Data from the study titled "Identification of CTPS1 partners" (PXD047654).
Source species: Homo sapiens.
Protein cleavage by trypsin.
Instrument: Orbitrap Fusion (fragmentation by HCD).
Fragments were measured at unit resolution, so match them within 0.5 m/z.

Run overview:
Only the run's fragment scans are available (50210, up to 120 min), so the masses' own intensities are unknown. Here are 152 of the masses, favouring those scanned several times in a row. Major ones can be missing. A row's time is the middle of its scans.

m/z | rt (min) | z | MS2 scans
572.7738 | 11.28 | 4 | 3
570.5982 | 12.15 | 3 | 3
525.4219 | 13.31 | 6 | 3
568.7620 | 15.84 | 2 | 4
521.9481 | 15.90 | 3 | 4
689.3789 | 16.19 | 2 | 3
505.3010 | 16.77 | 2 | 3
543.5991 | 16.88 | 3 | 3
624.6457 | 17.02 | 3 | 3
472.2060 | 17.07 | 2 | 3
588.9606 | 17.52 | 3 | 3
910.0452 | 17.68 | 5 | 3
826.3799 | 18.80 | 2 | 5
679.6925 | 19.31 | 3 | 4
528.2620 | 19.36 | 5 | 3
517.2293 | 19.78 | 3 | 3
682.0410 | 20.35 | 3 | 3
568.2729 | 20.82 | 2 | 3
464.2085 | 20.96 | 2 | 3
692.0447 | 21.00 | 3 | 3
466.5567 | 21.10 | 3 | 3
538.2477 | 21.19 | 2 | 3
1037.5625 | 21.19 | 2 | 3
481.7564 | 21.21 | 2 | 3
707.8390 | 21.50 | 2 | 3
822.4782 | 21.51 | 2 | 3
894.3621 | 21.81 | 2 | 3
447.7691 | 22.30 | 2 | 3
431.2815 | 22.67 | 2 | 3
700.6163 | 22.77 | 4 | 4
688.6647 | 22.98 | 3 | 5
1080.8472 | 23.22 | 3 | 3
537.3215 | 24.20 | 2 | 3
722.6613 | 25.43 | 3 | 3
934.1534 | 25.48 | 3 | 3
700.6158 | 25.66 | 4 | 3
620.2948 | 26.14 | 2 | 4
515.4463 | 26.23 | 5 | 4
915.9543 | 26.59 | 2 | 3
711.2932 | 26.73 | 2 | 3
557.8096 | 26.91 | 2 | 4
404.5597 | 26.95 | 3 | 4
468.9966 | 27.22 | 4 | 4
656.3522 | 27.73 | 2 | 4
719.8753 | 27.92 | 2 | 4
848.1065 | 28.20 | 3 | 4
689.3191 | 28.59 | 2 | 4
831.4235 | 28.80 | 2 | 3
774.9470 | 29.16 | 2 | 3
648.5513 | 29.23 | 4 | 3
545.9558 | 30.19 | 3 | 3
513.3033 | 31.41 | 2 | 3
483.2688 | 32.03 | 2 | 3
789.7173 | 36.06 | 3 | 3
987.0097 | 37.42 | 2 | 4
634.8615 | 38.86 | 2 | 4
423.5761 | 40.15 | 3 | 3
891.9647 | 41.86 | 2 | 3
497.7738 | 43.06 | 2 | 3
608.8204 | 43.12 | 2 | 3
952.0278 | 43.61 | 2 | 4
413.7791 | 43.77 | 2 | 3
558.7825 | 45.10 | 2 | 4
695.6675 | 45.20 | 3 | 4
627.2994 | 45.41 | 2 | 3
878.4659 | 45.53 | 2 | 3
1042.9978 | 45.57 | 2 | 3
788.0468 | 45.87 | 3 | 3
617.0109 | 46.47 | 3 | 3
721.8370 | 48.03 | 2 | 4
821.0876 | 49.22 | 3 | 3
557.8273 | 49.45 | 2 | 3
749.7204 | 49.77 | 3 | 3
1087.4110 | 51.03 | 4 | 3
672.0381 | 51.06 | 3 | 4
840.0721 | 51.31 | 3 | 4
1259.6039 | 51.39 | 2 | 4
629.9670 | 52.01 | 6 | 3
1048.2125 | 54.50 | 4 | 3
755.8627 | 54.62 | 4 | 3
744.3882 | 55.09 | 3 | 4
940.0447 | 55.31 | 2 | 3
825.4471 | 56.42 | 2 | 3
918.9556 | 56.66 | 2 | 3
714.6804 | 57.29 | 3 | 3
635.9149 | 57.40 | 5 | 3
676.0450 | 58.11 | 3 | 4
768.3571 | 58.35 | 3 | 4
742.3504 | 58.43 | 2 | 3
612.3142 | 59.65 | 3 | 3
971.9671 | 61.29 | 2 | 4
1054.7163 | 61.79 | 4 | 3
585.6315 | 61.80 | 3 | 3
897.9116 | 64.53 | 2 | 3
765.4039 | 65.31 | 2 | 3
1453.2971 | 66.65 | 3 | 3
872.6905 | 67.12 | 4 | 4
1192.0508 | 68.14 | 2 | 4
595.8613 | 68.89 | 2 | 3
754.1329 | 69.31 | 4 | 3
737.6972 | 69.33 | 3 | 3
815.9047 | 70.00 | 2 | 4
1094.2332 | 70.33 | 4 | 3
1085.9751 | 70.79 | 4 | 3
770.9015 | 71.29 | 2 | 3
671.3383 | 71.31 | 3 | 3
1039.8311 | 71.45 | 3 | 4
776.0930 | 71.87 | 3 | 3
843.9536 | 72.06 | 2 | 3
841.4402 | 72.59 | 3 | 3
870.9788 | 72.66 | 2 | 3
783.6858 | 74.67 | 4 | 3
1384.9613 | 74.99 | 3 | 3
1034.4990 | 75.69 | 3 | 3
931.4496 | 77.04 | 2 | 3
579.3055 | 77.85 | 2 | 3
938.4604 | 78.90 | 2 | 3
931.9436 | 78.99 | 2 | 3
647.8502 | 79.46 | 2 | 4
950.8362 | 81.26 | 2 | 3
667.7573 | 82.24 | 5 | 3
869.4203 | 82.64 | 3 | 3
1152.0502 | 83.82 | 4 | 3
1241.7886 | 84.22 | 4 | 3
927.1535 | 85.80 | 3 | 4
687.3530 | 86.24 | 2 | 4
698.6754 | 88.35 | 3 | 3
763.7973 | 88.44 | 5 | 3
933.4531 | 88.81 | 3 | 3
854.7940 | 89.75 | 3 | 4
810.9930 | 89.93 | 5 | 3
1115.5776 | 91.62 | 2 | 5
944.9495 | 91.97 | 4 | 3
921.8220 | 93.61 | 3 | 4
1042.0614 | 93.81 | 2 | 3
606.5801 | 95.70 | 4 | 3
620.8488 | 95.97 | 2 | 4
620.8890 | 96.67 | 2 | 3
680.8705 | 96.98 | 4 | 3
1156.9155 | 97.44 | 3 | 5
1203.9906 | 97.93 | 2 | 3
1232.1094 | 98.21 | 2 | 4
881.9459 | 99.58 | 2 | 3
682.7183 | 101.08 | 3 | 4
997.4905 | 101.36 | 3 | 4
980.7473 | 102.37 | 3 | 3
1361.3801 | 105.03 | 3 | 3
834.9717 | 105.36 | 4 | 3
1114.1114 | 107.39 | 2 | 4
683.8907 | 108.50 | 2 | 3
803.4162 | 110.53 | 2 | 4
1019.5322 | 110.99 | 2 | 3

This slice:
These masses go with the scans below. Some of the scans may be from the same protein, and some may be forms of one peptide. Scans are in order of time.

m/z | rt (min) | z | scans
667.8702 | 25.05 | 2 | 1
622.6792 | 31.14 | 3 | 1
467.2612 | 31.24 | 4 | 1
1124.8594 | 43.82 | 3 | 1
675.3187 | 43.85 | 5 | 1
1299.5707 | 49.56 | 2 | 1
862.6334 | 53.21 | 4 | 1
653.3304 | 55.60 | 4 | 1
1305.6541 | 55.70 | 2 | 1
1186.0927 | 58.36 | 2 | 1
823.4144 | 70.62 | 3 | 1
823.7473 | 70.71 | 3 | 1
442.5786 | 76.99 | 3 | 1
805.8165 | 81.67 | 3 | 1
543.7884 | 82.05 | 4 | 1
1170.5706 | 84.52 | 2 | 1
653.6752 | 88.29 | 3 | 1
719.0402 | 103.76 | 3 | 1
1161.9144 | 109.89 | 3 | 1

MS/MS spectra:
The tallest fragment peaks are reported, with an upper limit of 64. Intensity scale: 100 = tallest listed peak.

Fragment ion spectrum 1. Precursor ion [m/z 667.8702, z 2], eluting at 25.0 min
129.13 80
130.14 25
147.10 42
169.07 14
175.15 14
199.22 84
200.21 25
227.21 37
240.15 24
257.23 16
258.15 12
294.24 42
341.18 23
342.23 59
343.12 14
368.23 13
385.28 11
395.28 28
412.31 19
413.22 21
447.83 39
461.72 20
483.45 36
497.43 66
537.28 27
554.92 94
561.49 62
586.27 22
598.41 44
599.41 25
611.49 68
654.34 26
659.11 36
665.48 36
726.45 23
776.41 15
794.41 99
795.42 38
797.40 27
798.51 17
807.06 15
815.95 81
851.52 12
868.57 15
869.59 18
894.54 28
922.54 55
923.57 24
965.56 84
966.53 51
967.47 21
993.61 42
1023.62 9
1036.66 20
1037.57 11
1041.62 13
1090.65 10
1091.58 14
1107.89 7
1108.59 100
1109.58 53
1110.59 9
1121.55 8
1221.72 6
Fragment assignments: y1 = 147.10, y2 = 294.24, y5 = 537.28, y6 = 665.48, y7 = 794.41, y8 = 922.54, y9 = 993.61, y9++ = 497.43, y10 = 1108.59, y10++ = 554.92, y11 = 1221.72, y11++ = 611.49, b2 = 227.21, b3 = 342.23, b4 = 413.22, b7 = 798.51, b8 = 869.59, b10 = 1041.62, y1-H2O = 129.13, y7-H2O = 776.41, y10-H2O = 1090.65, y10-NH3 = 1091.58, b8-H2O = 851.52, b10-H2O = 1023.62, a2 = 199.22, a4 = 385.28, y3 or b4-H2O = 395.28, precursor-H2O++ = 659.11, y7 13C = 795.42, y8 13C = 923.57, y10 13C = 1109.58
Proposed sequence: LLDAKEQAATFK
Probability: 0.99
From: ATP-dependent RNA helicase DHX29 (DHX29, Q7Z478)

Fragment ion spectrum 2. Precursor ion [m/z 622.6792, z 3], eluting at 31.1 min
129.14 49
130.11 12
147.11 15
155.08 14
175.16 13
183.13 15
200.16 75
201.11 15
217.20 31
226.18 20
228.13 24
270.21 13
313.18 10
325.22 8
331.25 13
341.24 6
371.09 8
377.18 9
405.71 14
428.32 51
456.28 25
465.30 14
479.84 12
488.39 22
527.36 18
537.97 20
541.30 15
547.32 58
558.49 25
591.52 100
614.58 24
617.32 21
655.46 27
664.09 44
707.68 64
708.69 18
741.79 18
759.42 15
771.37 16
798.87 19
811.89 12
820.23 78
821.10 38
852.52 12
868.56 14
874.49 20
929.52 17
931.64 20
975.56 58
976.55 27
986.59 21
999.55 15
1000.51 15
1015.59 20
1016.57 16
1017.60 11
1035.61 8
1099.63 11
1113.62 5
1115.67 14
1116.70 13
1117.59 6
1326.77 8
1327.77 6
Fragment assignments: y1 = 175.16, y3 = 331.25, y4 = 428.32, y5 = 527.36, y6 = 655.46, y8 = 931.64, y10 = 1115.67, y10++ = 558.49, y12 = 1326.77, y12++ = 664.09, y13++ = 707.68, y14++ = 771.37, y15++ = 820.23, y15+++ = 547.32, b2 = 228.13, b3 = 325.22, y3-H2O = 313.18, b14-H2O++ = 759.42, a2 = 200.16, y12 13C = 1327.77
Proposed sequence: NLPKSPNPSFEKVPVGR
Probability: 0.99
From: ATP-dependent RNA helicase DHX29 (DHX29, Q7Z478)

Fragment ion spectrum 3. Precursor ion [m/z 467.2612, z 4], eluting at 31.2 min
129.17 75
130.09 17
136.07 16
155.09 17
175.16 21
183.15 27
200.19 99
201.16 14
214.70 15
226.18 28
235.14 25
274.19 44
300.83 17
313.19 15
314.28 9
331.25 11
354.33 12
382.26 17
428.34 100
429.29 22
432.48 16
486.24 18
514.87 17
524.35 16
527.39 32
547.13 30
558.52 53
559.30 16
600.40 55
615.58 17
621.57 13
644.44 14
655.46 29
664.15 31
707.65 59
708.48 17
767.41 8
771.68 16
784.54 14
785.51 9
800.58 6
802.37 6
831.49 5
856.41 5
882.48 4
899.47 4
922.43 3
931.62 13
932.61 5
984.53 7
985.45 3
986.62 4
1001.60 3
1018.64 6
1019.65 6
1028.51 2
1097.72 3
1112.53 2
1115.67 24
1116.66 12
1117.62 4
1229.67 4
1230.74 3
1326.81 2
Same neutral mass as scan 2, at another charge and at about the same time. The peaks in common include scan 2's y8, y10, y10++, y12, y12++, y13++, y14++ and y15+++.
Fragment assignments: y1 = 175.16, y3 = 331.25, y4 = 428.34, y4++ = 214.70, y5 = 527.39, y6 = 655.46, y7 = 784.54, y8 = 931.62, y9 = 1018.64, y10 = 1115.67, y10++ = 558.52, y11 = 1229.67, y11++ = 615.58, y12 = 1326.81, y12++ = 664.15, y13++ = 707.65, y14++ = 771.68, y14+++ = 514.87, y15+++ = 547.13, y3-H2O = 313.19, y7-NH3 = 767.41, y9-NH3 = 1001.60, y10-H2O = 1097.72, b8-NH3 = 831.49, a2 = 200.19, y4 13C = 429.29, y7 13C = 785.51, y8 13C = 932.61, y10 13C = 1116.66, y11 13C = 1230.74
Proposed sequence: NLPKSPNPSFEKVPVGR
Probability: 0.99
From: ATP-dependent RNA helicase DHX29 (DHX29, Q7Z478)

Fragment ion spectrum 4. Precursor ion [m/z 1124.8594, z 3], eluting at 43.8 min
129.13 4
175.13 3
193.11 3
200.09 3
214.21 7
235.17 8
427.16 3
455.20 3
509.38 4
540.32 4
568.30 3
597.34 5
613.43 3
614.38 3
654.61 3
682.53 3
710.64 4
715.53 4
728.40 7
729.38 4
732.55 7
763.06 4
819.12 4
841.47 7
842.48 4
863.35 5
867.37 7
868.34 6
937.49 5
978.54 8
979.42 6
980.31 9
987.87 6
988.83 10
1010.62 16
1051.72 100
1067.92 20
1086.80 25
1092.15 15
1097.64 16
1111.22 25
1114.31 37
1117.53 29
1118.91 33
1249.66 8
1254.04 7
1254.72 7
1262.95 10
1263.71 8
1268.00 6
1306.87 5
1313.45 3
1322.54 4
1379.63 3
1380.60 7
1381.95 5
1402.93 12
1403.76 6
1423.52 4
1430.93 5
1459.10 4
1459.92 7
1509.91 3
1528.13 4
Fragment assignments: y1 = 175.13, y6 = 614.38, y7 = 728.40, y8 = 841.47, y9 = 978.54, y12 = 1379.63, y14++ = 819.12, y25++ = 1402.93, y26++ = 1459.92, y28+++ = 1051.72, b4 = 455.20, b5 = 568.30, b18-H2O++ = 988.83, a2 = 193.11, precursor-H2O+++ = 1118.91, y7 13C = 729.38, y8 13C = 842.48, y9 13C = 979.42
Proposed sequence: GYPHLCSICDLPVHSNKEWSQHINGASHSR
Probability: 0.90
From: Matrin-3 (MATR3, P43243)

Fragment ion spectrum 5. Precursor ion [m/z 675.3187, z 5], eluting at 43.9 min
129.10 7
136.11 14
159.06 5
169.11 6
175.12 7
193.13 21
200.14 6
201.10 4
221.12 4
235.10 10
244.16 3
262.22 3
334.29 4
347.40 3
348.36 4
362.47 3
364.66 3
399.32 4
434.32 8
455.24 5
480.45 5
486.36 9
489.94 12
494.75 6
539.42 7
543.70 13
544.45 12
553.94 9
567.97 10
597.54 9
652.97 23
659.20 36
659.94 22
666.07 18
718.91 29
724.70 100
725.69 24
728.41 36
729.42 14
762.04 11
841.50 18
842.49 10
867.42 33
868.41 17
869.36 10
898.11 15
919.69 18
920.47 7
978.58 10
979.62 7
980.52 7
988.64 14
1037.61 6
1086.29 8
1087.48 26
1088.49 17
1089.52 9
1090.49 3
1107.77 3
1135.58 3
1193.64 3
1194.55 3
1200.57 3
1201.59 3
The same neutral mass as scan 4, at another charge and at about the same time. Shared peaks include that scan's b4, y1, y7, y8 and y9.
Fragment assignments: y1 = 175.12, y2 = 262.22, y3 = 399.32, y3++ = 200.14, y4 = 486.36, y7 = 728.41, y8 = 841.50, y9 = 978.58, y9++ = 489.94, y10++ = 553.94, y11 = 1193.64, y11++ = 597.54, y16++ = 919.69, y17+++ = 659.20, y18++ = 1037.61, y19++ = 1086.29, y19+++ = 724.70, b2 = 221.12, b4 = 455.24, y5-H2O = 539.42, a2 = 193.13, immonium Y = 136.11, immonium W = 159.06, y7 13C = 729.42, y8 13C = 842.49, y9 13C = 979.62
Proposed sequence: GYPHLCSICDLPVHSNKEWSQHINGASHSR
Probability: 0.99
From: Matrin-3 (MATR3, P43243)

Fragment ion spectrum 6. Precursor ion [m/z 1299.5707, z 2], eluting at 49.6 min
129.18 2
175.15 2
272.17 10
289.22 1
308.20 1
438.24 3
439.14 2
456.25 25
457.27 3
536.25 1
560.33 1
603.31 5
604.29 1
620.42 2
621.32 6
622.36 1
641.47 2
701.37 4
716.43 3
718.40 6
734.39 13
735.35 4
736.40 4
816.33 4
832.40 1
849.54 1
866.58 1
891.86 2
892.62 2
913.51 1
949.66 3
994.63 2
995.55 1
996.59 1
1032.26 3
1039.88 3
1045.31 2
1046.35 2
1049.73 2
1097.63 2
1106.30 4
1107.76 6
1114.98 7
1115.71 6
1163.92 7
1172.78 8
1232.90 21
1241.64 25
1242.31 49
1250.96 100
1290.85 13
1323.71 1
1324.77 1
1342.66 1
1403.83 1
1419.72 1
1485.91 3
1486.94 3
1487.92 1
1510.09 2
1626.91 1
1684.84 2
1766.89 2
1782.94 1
Fragment assignments: y1 = 175.15, y4 = 456.25, y6 = 734.39, y17++ = 949.66, b2 = 272.17, b5 = 701.37, b6 = 816.33, y4-H2O = 438.24, y6-H2O = 716.43, y20-H3PO4++ = 1114.98, y21-H3PO4++ = 1172.78, b5-H3PO4 = 603.31, b6-H3PO4 = 718.40, b12-H3PO4 = 1342.66, b16-H3PO4 = 1766.89, a1 = 129.18, precursor-H3PO4++ = 1250.96, precursor-H2O++ = 1290.85, y4 13C = 457.27, b5-H3PO4 13C = 604.29, y6 13C = 735.35
Proposed sequence: RDS(ph)FDDRGPSLNPVLDYDHGSR
Probability: 0.95
From: Matrin-3 (MATR3, P43243)

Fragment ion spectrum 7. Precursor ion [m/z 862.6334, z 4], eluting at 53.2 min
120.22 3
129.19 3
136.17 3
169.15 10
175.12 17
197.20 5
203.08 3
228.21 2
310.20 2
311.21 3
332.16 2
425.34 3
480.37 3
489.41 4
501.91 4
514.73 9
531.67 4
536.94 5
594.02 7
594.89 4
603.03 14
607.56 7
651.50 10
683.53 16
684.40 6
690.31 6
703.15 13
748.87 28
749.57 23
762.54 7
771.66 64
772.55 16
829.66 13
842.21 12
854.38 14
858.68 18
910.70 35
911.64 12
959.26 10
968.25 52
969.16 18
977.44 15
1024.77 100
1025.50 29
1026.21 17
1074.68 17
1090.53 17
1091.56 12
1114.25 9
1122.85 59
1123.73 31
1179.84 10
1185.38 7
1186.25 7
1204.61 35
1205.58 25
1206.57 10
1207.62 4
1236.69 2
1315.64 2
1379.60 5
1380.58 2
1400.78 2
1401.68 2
Fragment assignments: y1 = 175.12, y12++ = 703.15, y13++ = 771.66, y15++ = 910.70, y15+++ = 607.56, y16++ = 968.25, y17++ = 1024.77, y17+++ = 683.53, y19++ = 1122.85, y19+++ = 748.87, y20++ = 1179.84, b2 = 203.08, b9 = 977.44, b9++ = 489.41, b10 = 1090.53, b11 = 1204.61, b11++ = 603.03, b12++ = 651.50, b13 = 1400.78, b3-H2O = 332.16, immonium F = 120.22, immonium Y = 136.17, b10 13C = 1091.56, b11 13C = 1205.58, b13 13C = 1401.68
Proposed sequence: DSFDDRGPSLNPVLDYDHGSRSQESGYYDR
Probability: 0.90
From: Matrin-3 (MATR3, P43243)

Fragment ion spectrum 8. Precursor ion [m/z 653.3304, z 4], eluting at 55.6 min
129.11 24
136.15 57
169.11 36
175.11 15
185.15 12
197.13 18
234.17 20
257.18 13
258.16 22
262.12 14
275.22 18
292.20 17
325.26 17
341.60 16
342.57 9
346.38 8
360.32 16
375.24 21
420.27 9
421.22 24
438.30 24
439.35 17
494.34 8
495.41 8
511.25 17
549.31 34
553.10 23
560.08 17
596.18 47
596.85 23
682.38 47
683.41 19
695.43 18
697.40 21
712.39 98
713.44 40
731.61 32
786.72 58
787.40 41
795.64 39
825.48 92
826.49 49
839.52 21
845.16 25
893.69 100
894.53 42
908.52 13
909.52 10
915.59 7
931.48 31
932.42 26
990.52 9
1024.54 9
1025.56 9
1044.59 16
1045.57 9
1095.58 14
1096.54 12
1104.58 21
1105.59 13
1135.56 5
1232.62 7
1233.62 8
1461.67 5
Fragment assignments: y3 = 438.30, y5 = 682.38, y7 = 909.52, y8 = 1024.54, y9 = 1095.58, y13 = 1461.67, y13++ = 731.61, y14++ = 795.64, y15++ = 845.16, y16++ = 893.69, y16+++ = 596.18, b2 = 292.20, b3 = 420.27, b4 = 549.31, b5 = 712.39, b6 = 825.48, b8++ = 511.25, y1-H2O = 129.11, y2-H2O = 257.18, y2-NH3 = 258.16, y3-NH3 = 421.22, b5-NH3 = 695.43, b10-NH3 = 1233.62, immonium Y = 136.15, y5 13C = 683.41, b5 13C = 713.44, b6 13C = 826.49
Proposed sequence: KYQEYIPVQTGAHADLNPFYQK
Probability: 0.99
From: ATP-dependent RNA helicase DHX29 (DHX29, Q7Z478)

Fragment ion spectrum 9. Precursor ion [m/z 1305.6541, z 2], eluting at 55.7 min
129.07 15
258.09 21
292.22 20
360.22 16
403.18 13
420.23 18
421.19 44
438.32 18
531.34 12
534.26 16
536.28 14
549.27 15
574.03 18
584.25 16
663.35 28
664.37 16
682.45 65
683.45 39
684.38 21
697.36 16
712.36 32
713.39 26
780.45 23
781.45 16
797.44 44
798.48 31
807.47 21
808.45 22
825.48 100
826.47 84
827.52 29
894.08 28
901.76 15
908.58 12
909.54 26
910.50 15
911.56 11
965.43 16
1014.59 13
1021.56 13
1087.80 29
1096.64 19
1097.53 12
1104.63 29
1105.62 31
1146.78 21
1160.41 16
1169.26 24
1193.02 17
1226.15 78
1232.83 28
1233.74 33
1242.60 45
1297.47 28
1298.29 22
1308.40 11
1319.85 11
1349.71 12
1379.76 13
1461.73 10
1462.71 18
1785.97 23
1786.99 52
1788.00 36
The same neutral mass as scan 8, in a different charge state and at about the same time. Recurring here: scan 8's b3, b4, b5, b6, y3, y5, y7 and y13.
Fragment assignments: y3 = 438.32, y5 = 682.45, y7 = 909.54, y13 = 1461.73, y16 = 1785.97, b2 = 292.22, b3 = 420.23, b4 = 549.27, b5 = 712.36, b6 = 825.48, b8 = 1021.56, y1-H2O = 129.07, b3-NH3 = 403.18, b4-H2O = 531.34, b6-H2O = 807.47, b6-NH3 = 808.45, b10-NH3 = 1233.74, a6 = 797.44, a16 = 1786.99, y7 13C = 910.50
Proposed sequence: KYQEYIPVQTGAHADLNPFYQK
Probability: 0.99
From: ATP-dependent RNA helicase DHX29 (DHX29, Q7Z478)

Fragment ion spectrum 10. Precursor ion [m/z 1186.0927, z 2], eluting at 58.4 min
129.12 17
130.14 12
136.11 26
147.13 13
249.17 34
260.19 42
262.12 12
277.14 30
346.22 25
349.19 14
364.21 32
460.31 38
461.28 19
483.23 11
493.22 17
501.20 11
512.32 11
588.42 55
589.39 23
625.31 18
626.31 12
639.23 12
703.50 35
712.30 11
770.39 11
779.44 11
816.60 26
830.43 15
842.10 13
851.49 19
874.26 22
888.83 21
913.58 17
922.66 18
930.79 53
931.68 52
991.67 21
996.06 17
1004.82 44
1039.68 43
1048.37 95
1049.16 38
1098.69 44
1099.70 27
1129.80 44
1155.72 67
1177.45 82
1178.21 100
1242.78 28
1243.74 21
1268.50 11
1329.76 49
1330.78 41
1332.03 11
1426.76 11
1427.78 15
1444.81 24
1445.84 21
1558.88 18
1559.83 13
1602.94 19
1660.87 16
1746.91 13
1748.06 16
Fragment assignments: y1 = 147.13, y2 = 260.19, y4 = 460.31, y5 = 588.42, y6 = 703.50, y7 = 816.60, y10 = 1098.69, y11 = 1155.72, y12 = 1242.78, y13 = 1329.76, y14 = 1444.81, y15 = 1558.88, y16++ = 830.43, y17 = 1746.91, y17++ = 874.26, y19++ = 1004.82, y20++ = 1048.37, y21++ = 1129.80, b2 = 277.14, b3 = 364.21, b5 = 625.31, b6 = 712.30, y1-H2O = 129.12, y8-NH3 = 913.58, y14-H2O = 1426.76, y14-NH3 = 1427.78, b3-H2O = 346.22, b4-H2O = 493.22, a2 = 249.17, a4 = 483.23, y8 or y18++ = 930.79, precursor-H2O++ = 1177.45, immonium Y = 136.11, y5 13C = 589.39, y10 13C = 1099.70, y12 13C = 1243.74, y13 13C = 1330.78, y14 13C = 1445.84, y15 13C = 1559.83, y17 13C = 1748.06
Proposed sequence: IYSFNSTNDSSGPANLDKSILK
Probability: 0.99
From: ATP-dependent RNA helicase DHX29 (DHX29, Q7Z478)

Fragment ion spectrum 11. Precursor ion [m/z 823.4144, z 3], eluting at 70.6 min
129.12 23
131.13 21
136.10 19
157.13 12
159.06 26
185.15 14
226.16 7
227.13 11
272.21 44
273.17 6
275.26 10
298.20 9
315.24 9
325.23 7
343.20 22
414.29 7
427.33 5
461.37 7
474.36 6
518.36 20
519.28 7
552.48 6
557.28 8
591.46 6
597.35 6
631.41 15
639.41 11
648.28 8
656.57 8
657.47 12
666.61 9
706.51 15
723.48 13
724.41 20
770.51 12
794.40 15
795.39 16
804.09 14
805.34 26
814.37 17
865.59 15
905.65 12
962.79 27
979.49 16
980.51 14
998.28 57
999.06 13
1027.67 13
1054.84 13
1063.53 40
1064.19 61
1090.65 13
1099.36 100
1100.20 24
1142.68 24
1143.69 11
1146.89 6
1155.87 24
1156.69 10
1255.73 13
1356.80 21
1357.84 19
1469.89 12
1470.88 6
Fragment assignments: y2 = 275.26, y3 = 461.37, y4 = 518.36, y5 = 631.41, y6 = 794.40, y7 = 865.59, y8 = 979.49, y9 = 1142.68, y10 = 1255.73, y11 = 1356.80, y12 = 1469.89, y13++ = 804.09, y16++ = 962.79, y17++ = 998.28, y18++ = 1063.53, y19++ = 1099.36, y20++ = 1155.87, b3 = 272.21, b4 = 343.20, b5 = 474.36, y1-H2O = 129.12, b4-H2O = 325.23, a2 = 131.13, a4 = 315.24, immonium Y = 136.10, y4 13C = 519.28, y9 13C = 1143.69, y11 13C = 1357.84, y12 13C = 1470.88
Proposed sequence: SALAMADSDHLTIYNAYLGWKK
Probability: 0.99
From: ATP-dependent RNA helicase DHX29 (DHX29, Q7Z478)

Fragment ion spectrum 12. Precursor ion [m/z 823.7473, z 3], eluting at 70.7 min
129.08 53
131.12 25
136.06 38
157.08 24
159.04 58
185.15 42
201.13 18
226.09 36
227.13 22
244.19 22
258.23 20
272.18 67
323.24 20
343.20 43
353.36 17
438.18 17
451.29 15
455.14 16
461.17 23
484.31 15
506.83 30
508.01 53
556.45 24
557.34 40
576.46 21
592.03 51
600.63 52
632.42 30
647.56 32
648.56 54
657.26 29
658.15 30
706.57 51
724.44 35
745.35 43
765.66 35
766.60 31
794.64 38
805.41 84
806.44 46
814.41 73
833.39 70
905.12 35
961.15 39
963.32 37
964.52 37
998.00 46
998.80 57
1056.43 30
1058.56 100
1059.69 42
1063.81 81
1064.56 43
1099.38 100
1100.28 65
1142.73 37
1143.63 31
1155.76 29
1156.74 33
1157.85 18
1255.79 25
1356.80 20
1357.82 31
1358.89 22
Fragment assignments: y3 = 461.17, y9 = 1142.73, y10 = 1255.79, y11 = 1356.80, y15++ = 905.12, y17++ = 998.00, y18++ = 1063.81, y19++ = 1099.38, y20++ = 1155.76, b3 = 272.18, b4 = 343.20, b14++ = 745.35, y1-H2O = 129.08, y2-NH3 = 258.23, a2 = 131.12, a3 = 244.19, a7 = 632.42, y6 or y21+++ = 794.64, immonium Y = 136.06, y9 13C = 1143.63
Proposed sequence: SALAMADSDHLTIYNAYLGWKK at M+1
Probability: 0.99
From: ATP-dependent RNA helicase DHX29 (DHX29, Q7Z478)

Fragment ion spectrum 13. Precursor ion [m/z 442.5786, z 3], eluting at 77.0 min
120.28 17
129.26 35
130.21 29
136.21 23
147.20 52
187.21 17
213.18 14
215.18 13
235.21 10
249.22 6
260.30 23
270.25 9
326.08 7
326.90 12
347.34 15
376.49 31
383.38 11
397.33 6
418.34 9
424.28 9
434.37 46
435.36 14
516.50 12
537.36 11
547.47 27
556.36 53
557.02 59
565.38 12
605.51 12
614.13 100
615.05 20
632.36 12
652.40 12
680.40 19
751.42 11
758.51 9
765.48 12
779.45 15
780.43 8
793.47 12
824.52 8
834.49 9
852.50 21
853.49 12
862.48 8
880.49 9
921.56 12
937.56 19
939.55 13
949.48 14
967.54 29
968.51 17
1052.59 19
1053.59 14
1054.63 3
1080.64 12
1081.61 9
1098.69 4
Fragment assignments: y1 = 147.20, y2 = 260.30, y3 = 347.34, y4 = 434.37, y5 = 547.47, y9++ = 556.36, y10++ = 614.13, b2 = 215.18, b5 = 632.36, b6 = 779.45, y1-H2O = 129.26, a2 = 187.21, immonium F = 120.28, y4 13C = 435.36, b6 13C = 780.43
Proposed sequence: VDFRNFLSSLK
Probability: 0.99
From: UPF0711 protein C18orf21 (C18orf21, Q32NC0)

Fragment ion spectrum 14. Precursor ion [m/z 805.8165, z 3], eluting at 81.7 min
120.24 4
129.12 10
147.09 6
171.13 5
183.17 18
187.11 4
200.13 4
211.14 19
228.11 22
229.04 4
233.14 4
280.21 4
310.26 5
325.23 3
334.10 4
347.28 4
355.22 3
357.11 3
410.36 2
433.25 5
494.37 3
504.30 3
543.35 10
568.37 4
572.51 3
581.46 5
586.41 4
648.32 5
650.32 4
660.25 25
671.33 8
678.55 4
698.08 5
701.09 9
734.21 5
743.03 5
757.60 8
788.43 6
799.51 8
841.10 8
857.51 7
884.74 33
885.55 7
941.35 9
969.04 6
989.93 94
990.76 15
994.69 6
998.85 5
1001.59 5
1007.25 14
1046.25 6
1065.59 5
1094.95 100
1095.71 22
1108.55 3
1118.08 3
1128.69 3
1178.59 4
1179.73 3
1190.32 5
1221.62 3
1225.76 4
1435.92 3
Fragment assignments: y1 = 147.09, y3 = 347.28, y5 = 543.35, y7 = 701.09, y15++ = 734.21, y17++ = 841.10, y18++ = 884.74, y19++ = 941.35, y20++ = 989.93, y20+++ = 660.25, y21++ = 1046.25, y22++ = 1094.95, b2 = 228.11, b3 = 325.23, b6 = 648.32, y1-H2O = 129.12, b2-NH3 = 211.14, a2 = 200.13
Proposed sequence: VQPLPISTIIRGPTLGASAPVTVK
Probability: 0.90
From: E3 ubiquitin-protein ligase MSL2 (MSL2, Q9HCI7)

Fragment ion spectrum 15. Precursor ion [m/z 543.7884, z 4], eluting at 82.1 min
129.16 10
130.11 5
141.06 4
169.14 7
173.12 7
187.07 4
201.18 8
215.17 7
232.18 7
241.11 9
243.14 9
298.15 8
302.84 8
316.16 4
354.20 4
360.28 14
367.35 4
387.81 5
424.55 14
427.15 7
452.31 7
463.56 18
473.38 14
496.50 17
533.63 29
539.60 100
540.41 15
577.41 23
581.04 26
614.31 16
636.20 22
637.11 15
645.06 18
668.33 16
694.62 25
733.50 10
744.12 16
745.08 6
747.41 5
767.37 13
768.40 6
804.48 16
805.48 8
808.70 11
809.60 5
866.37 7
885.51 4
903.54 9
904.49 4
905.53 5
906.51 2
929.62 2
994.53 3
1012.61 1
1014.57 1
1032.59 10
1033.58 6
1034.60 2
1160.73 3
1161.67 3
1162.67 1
Fragment assignments: y2 = 232.18, y3 = 360.28, y4 = 473.38, y5++ = 302.84, y6 = 733.50, y6++ = 367.35, y7 = 804.48, y8 = 903.54, y8++ = 452.31, y9 = 1032.59, y10 = 1160.73, y10++ = 581.04, y11++ = 645.06, y12++ = 694.62, y12+++ = 463.56, y13++ = 744.12, y13+++ = 496.50, y14++ = 808.70, y15+++ = 577.41, b9 = 1012.61, y2-NH3 = 215.17, y8-H2O = 885.51, b2-NH3 = 169.14, b3-NH3 = 298.15, b4-NH3 = 427.15, b6-H2O = 668.33, b7-H2O = 767.37, b8-H2O = 866.37, y7 13C = 805.48, y8 13C = 904.49, y9 13C = 1033.58, y10 13C = 1161.67
Proposed sequence: QGEELEVVQKEVAEMLKGR
Probability: 0.99
From: RNA exonuclease 4 (REXO4, Q9GZR2)

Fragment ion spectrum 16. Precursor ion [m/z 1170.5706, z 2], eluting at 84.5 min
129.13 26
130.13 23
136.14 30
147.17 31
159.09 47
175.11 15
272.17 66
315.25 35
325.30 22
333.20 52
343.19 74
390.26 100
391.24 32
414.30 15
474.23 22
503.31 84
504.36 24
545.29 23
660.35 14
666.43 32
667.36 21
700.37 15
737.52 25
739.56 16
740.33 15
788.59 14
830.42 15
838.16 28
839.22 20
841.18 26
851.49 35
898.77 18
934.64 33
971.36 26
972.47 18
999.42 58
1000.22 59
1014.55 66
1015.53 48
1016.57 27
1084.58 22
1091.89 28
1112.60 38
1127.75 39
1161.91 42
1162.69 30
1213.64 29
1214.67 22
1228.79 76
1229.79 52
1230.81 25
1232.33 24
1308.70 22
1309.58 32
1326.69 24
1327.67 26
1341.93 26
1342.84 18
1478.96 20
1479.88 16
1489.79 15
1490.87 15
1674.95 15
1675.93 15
Relative to scan 11, the neutral mass is about 128.09 Da lighter. The peaks in common include that scan's b3, b4 and b5. Moved by the same mass: scan 11's y2 to 147.17 (y1 here), y3 to 333.20 (y2 here), y4 to 390.26 (y3 here), y5 to 503.31 (y4 here), y6 to 666.43 (y5 here).
Fragment assignments: y1 = 147.17, y2 = 333.20, y3 = 390.26, y4 = 503.31, y5 = 666.43, y6 = 737.52, y7 = 851.49, y8 = 1014.55, y9 = 1127.75, y10 = 1228.79, y11 = 1341.93, y12 = 1478.96, y14++ = 841.18, y15++ = 898.77, y19++ = 1091.89, b3 = 272.17, b4 = 343.19, b5 = 474.23, b6 = 545.29, b7 = 660.35, b10 = 999.42, b11 = 1112.60, b12 = 1213.64, b13 = 1326.69, b14 = 1489.79, b16 = 1674.95, b16++ = 838.16, y1-H2O = 129.13, y13-H2O++ = 788.59, b4-H2O = 325.30, b13-H2O = 1308.70, a11 = 1084.58, y2-H2O or a4 = 315.25, precursor-H2O++ = 1161.91, immonium Y = 136.14, y3 13C = 391.24, y4 13C = 504.36, y8 13C = 1015.53, b12 13C = 1214.67, y10 13C = 1229.79, y11 13C = 1342.84, y12 13C = 1479.88, b14 13C = 1490.87, b16 13C = 1675.93
Proposed sequence: SALAMADSDHLTIYNAYLGWK
Probability: 0.99
From: ATP-dependent RNA helicase DHX29 (DHX29, Q7Z478)

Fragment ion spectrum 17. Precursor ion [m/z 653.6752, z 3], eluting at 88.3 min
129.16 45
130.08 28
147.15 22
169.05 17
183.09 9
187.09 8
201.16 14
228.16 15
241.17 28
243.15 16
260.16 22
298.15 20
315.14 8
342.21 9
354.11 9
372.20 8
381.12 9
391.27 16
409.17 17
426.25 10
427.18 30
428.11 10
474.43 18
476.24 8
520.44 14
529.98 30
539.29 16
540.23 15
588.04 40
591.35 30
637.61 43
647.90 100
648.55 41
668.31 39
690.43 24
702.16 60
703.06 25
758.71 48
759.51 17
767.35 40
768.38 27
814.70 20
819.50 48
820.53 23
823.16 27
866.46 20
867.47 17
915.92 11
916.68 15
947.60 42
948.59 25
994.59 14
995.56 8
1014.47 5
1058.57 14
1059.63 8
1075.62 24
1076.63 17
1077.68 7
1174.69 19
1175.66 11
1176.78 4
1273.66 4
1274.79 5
Against scan 15, the neutral mass is about 213.12 Da lighter. Moved by the same mass: that scan's y3 to 147.15 (y1 here), y4 to 260.16 (y2 here), y6 to 520.44 (y4 here), y7 to 591.35 (y5 here), y8 to 690.43 (y6 here).
Fragment assignments: y1 = 147.15, y2 = 260.16, y3 = 391.27, y4 = 520.44, y5 = 591.35, y6 = 690.43, y7 = 819.50, y8 = 947.60, y8++ = 474.43, y9 = 1075.62, y10 = 1174.69, y10++ = 588.04, y11 = 1273.66, y11++ = 637.61, y12++ = 702.16, y13++ = 758.71, y14++ = 823.16, y16++ = 915.92, b3 = 315.14, y1-H2O = 129.16, y9-NH3 = 1058.57, b2-NH3 = 169.05, b3-NH3 = 298.15, b4-H2O = 426.25, b4-NH3 = 427.18, b5-H2O = 539.29, b6-H2O = 668.31, b7-H2O = 767.35, b8-H2O = 866.46, precursor-H2O+++ = 647.90, b4-NH3 13C = 428.11, y7 13C = 820.53, y8 13C = 948.59, y9-NH3 13C = 1059.63, y9 13C = 1076.63, y10 13C = 1175.66
Proposed sequence: QGEELEVVQKEVAEMLK
Probability: 0.99
From: RNA exonuclease 4 (REXO4, Q9GZR2)

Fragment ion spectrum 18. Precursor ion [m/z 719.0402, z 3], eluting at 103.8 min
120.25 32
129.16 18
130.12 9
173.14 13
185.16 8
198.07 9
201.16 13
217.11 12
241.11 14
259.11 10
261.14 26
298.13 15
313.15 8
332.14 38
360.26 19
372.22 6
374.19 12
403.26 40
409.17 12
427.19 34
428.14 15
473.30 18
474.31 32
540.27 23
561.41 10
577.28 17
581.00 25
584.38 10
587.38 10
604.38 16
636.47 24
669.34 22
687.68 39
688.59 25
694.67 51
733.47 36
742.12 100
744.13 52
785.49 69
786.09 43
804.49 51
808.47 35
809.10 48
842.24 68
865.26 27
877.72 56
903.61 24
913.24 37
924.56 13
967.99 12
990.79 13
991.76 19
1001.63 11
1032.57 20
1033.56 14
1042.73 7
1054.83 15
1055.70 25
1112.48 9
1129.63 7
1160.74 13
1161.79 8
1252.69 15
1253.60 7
Against scan 15, the neutral mass is about 17.03 Da lighter. The peaks in common include scan 15's y8, y9, y10, y10++, y12++, y13++, y14++ and y15+++.
Fragment assignments: y3 = 360.26, y4 = 473.30, y5 = 604.38, y6 = 733.47, y7 = 804.49, y8 = 903.61, y9 = 1032.57, y10 = 1160.74, y10++ = 581.00, y12++ = 694.67, y13++ = 744.13, y14++ = 808.47, y15++ = 865.26, y15+++ = 577.28, b3 = 298.13, b4 = 427.19, b5 = 540.27, b6 = 669.34, b11 = 1252.69, b15++ = 842.24, y5-NH3 = 587.38, b4-H2O = 409.17, y9 13C = 1033.56, y10 13C = 1161.79, b11 13C = 1253.60
Proposed sequence: (pyro)-QGEELEVVQKEVAEMLKGR
Probability: 0.99
From: RNA exonuclease 4 (REXO4, Q9GZR2)

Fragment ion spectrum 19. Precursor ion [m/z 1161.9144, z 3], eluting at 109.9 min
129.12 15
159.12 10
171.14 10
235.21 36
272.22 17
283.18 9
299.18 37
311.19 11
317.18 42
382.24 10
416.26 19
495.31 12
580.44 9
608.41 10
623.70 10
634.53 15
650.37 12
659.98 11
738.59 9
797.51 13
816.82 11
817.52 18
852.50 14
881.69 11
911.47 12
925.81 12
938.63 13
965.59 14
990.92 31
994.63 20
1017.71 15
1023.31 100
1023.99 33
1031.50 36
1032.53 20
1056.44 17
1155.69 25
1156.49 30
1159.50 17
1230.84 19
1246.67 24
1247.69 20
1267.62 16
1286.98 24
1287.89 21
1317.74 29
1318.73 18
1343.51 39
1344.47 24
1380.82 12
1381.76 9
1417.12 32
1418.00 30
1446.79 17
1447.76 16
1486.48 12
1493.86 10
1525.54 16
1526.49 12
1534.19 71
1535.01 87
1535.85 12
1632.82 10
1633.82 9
Fragment assignments: y2 = 272.22, y25++ = 1486.48, y26++ = 1535.01, y26+++ = 1023.99, b3 = 317.18, b4 = 416.26, b6 = 650.37, b7 = 797.51, b11 = 1267.62, b11++ = 634.53, b12 = 1380.82, b13 = 1493.86, b16++ = 925.81, y3-H2O = 382.24, b2-H2O = 171.14, b3-H2O = 299.18, b5-H2O = 495.31, immonium W = 159.12, b12 13C = 1381.76
Proposed sequence: STQVPHFLLEDLLLNEWEASKCNIVCTQPR
Probability: 0.90
From: ATP-dependent RNA helicase DHX29 (DHX29, Q7Z478)

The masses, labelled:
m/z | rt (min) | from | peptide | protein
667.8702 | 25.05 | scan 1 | LLDAKEQAATFK | DHX29
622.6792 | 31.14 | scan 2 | NLPKSPNPSFEKVPVGR | DHX29
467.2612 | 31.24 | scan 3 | NLPKSPNPSFEKVPVGR | DHX29
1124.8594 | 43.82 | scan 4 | GYPHLCSICDLPVHSNKEWSQHINGASHSR | MATR3
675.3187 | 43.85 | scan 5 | GYPHLCSICDLPVHSNKEWSQHINGASHSR | MATR3
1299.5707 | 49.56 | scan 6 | RDS(ph)FDDRGPSLNPVLDYDHGSR | MATR3
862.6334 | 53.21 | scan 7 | DSFDDRGPSLNPVLDYDHGSRSQESGYYDR | MATR3
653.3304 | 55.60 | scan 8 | KYQEYIPVQTGAHADLNPFYQK | DHX29
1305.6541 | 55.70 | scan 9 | KYQEYIPVQTGAHADLNPFYQK | DHX29
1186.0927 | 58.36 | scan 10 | IYSFNSTNDSSGPANLDKSILK | DHX29
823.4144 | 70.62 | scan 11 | SALAMADSDHLTIYNAYLGWKK | DHX29
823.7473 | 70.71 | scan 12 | SALAMADSDHLTIYNAYLGWKK at M+1 | DHX29
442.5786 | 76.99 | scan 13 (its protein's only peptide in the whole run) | VDFRNFLSSLK | C18orf21 (rests on one peptide)
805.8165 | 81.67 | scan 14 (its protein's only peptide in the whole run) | VQPLPISTIIRGPTLGASAPVTVK | MSL2 (rests on one peptide)
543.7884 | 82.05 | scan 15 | QGEELEVVQKEVAEMLKGR | REXO4
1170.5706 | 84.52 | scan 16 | SALAMADSDHLTIYNAYLGWK | DHX29
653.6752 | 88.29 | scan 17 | QGEELEVVQKEVAEMLK | REXO4
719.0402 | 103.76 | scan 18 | (pyro)-QGEELEVVQKEVAEMLKGR | REXO4
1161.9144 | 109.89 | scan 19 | STQVPHFLLEDLLLNEWEASKCNIVCTQPR | DHX29

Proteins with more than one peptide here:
- Scans 1, 2, 3, 8, 9, 10, 11, 12, 16 and 19: 7 peptides of ATP-dependent RNA helicase DHX29 (DHX29, Q7Z478). These scans cover residues 66-87, 271-282, 390-406, 602-631, 807-828 and 1126-1147 of its 1369 residues.
- Scans 4, 5, 6 and 7: 3 peptides of Matrin-3 (MATR3, P43243). These scans cover residues 186-216 and 288-317 of its 847 residues.
- Scans 15, 17 and 18: 2 peptides of RNA exonuclease 4 (REXO4, Q9GZR2). These scans cover residues 303-321 of its 422 residues.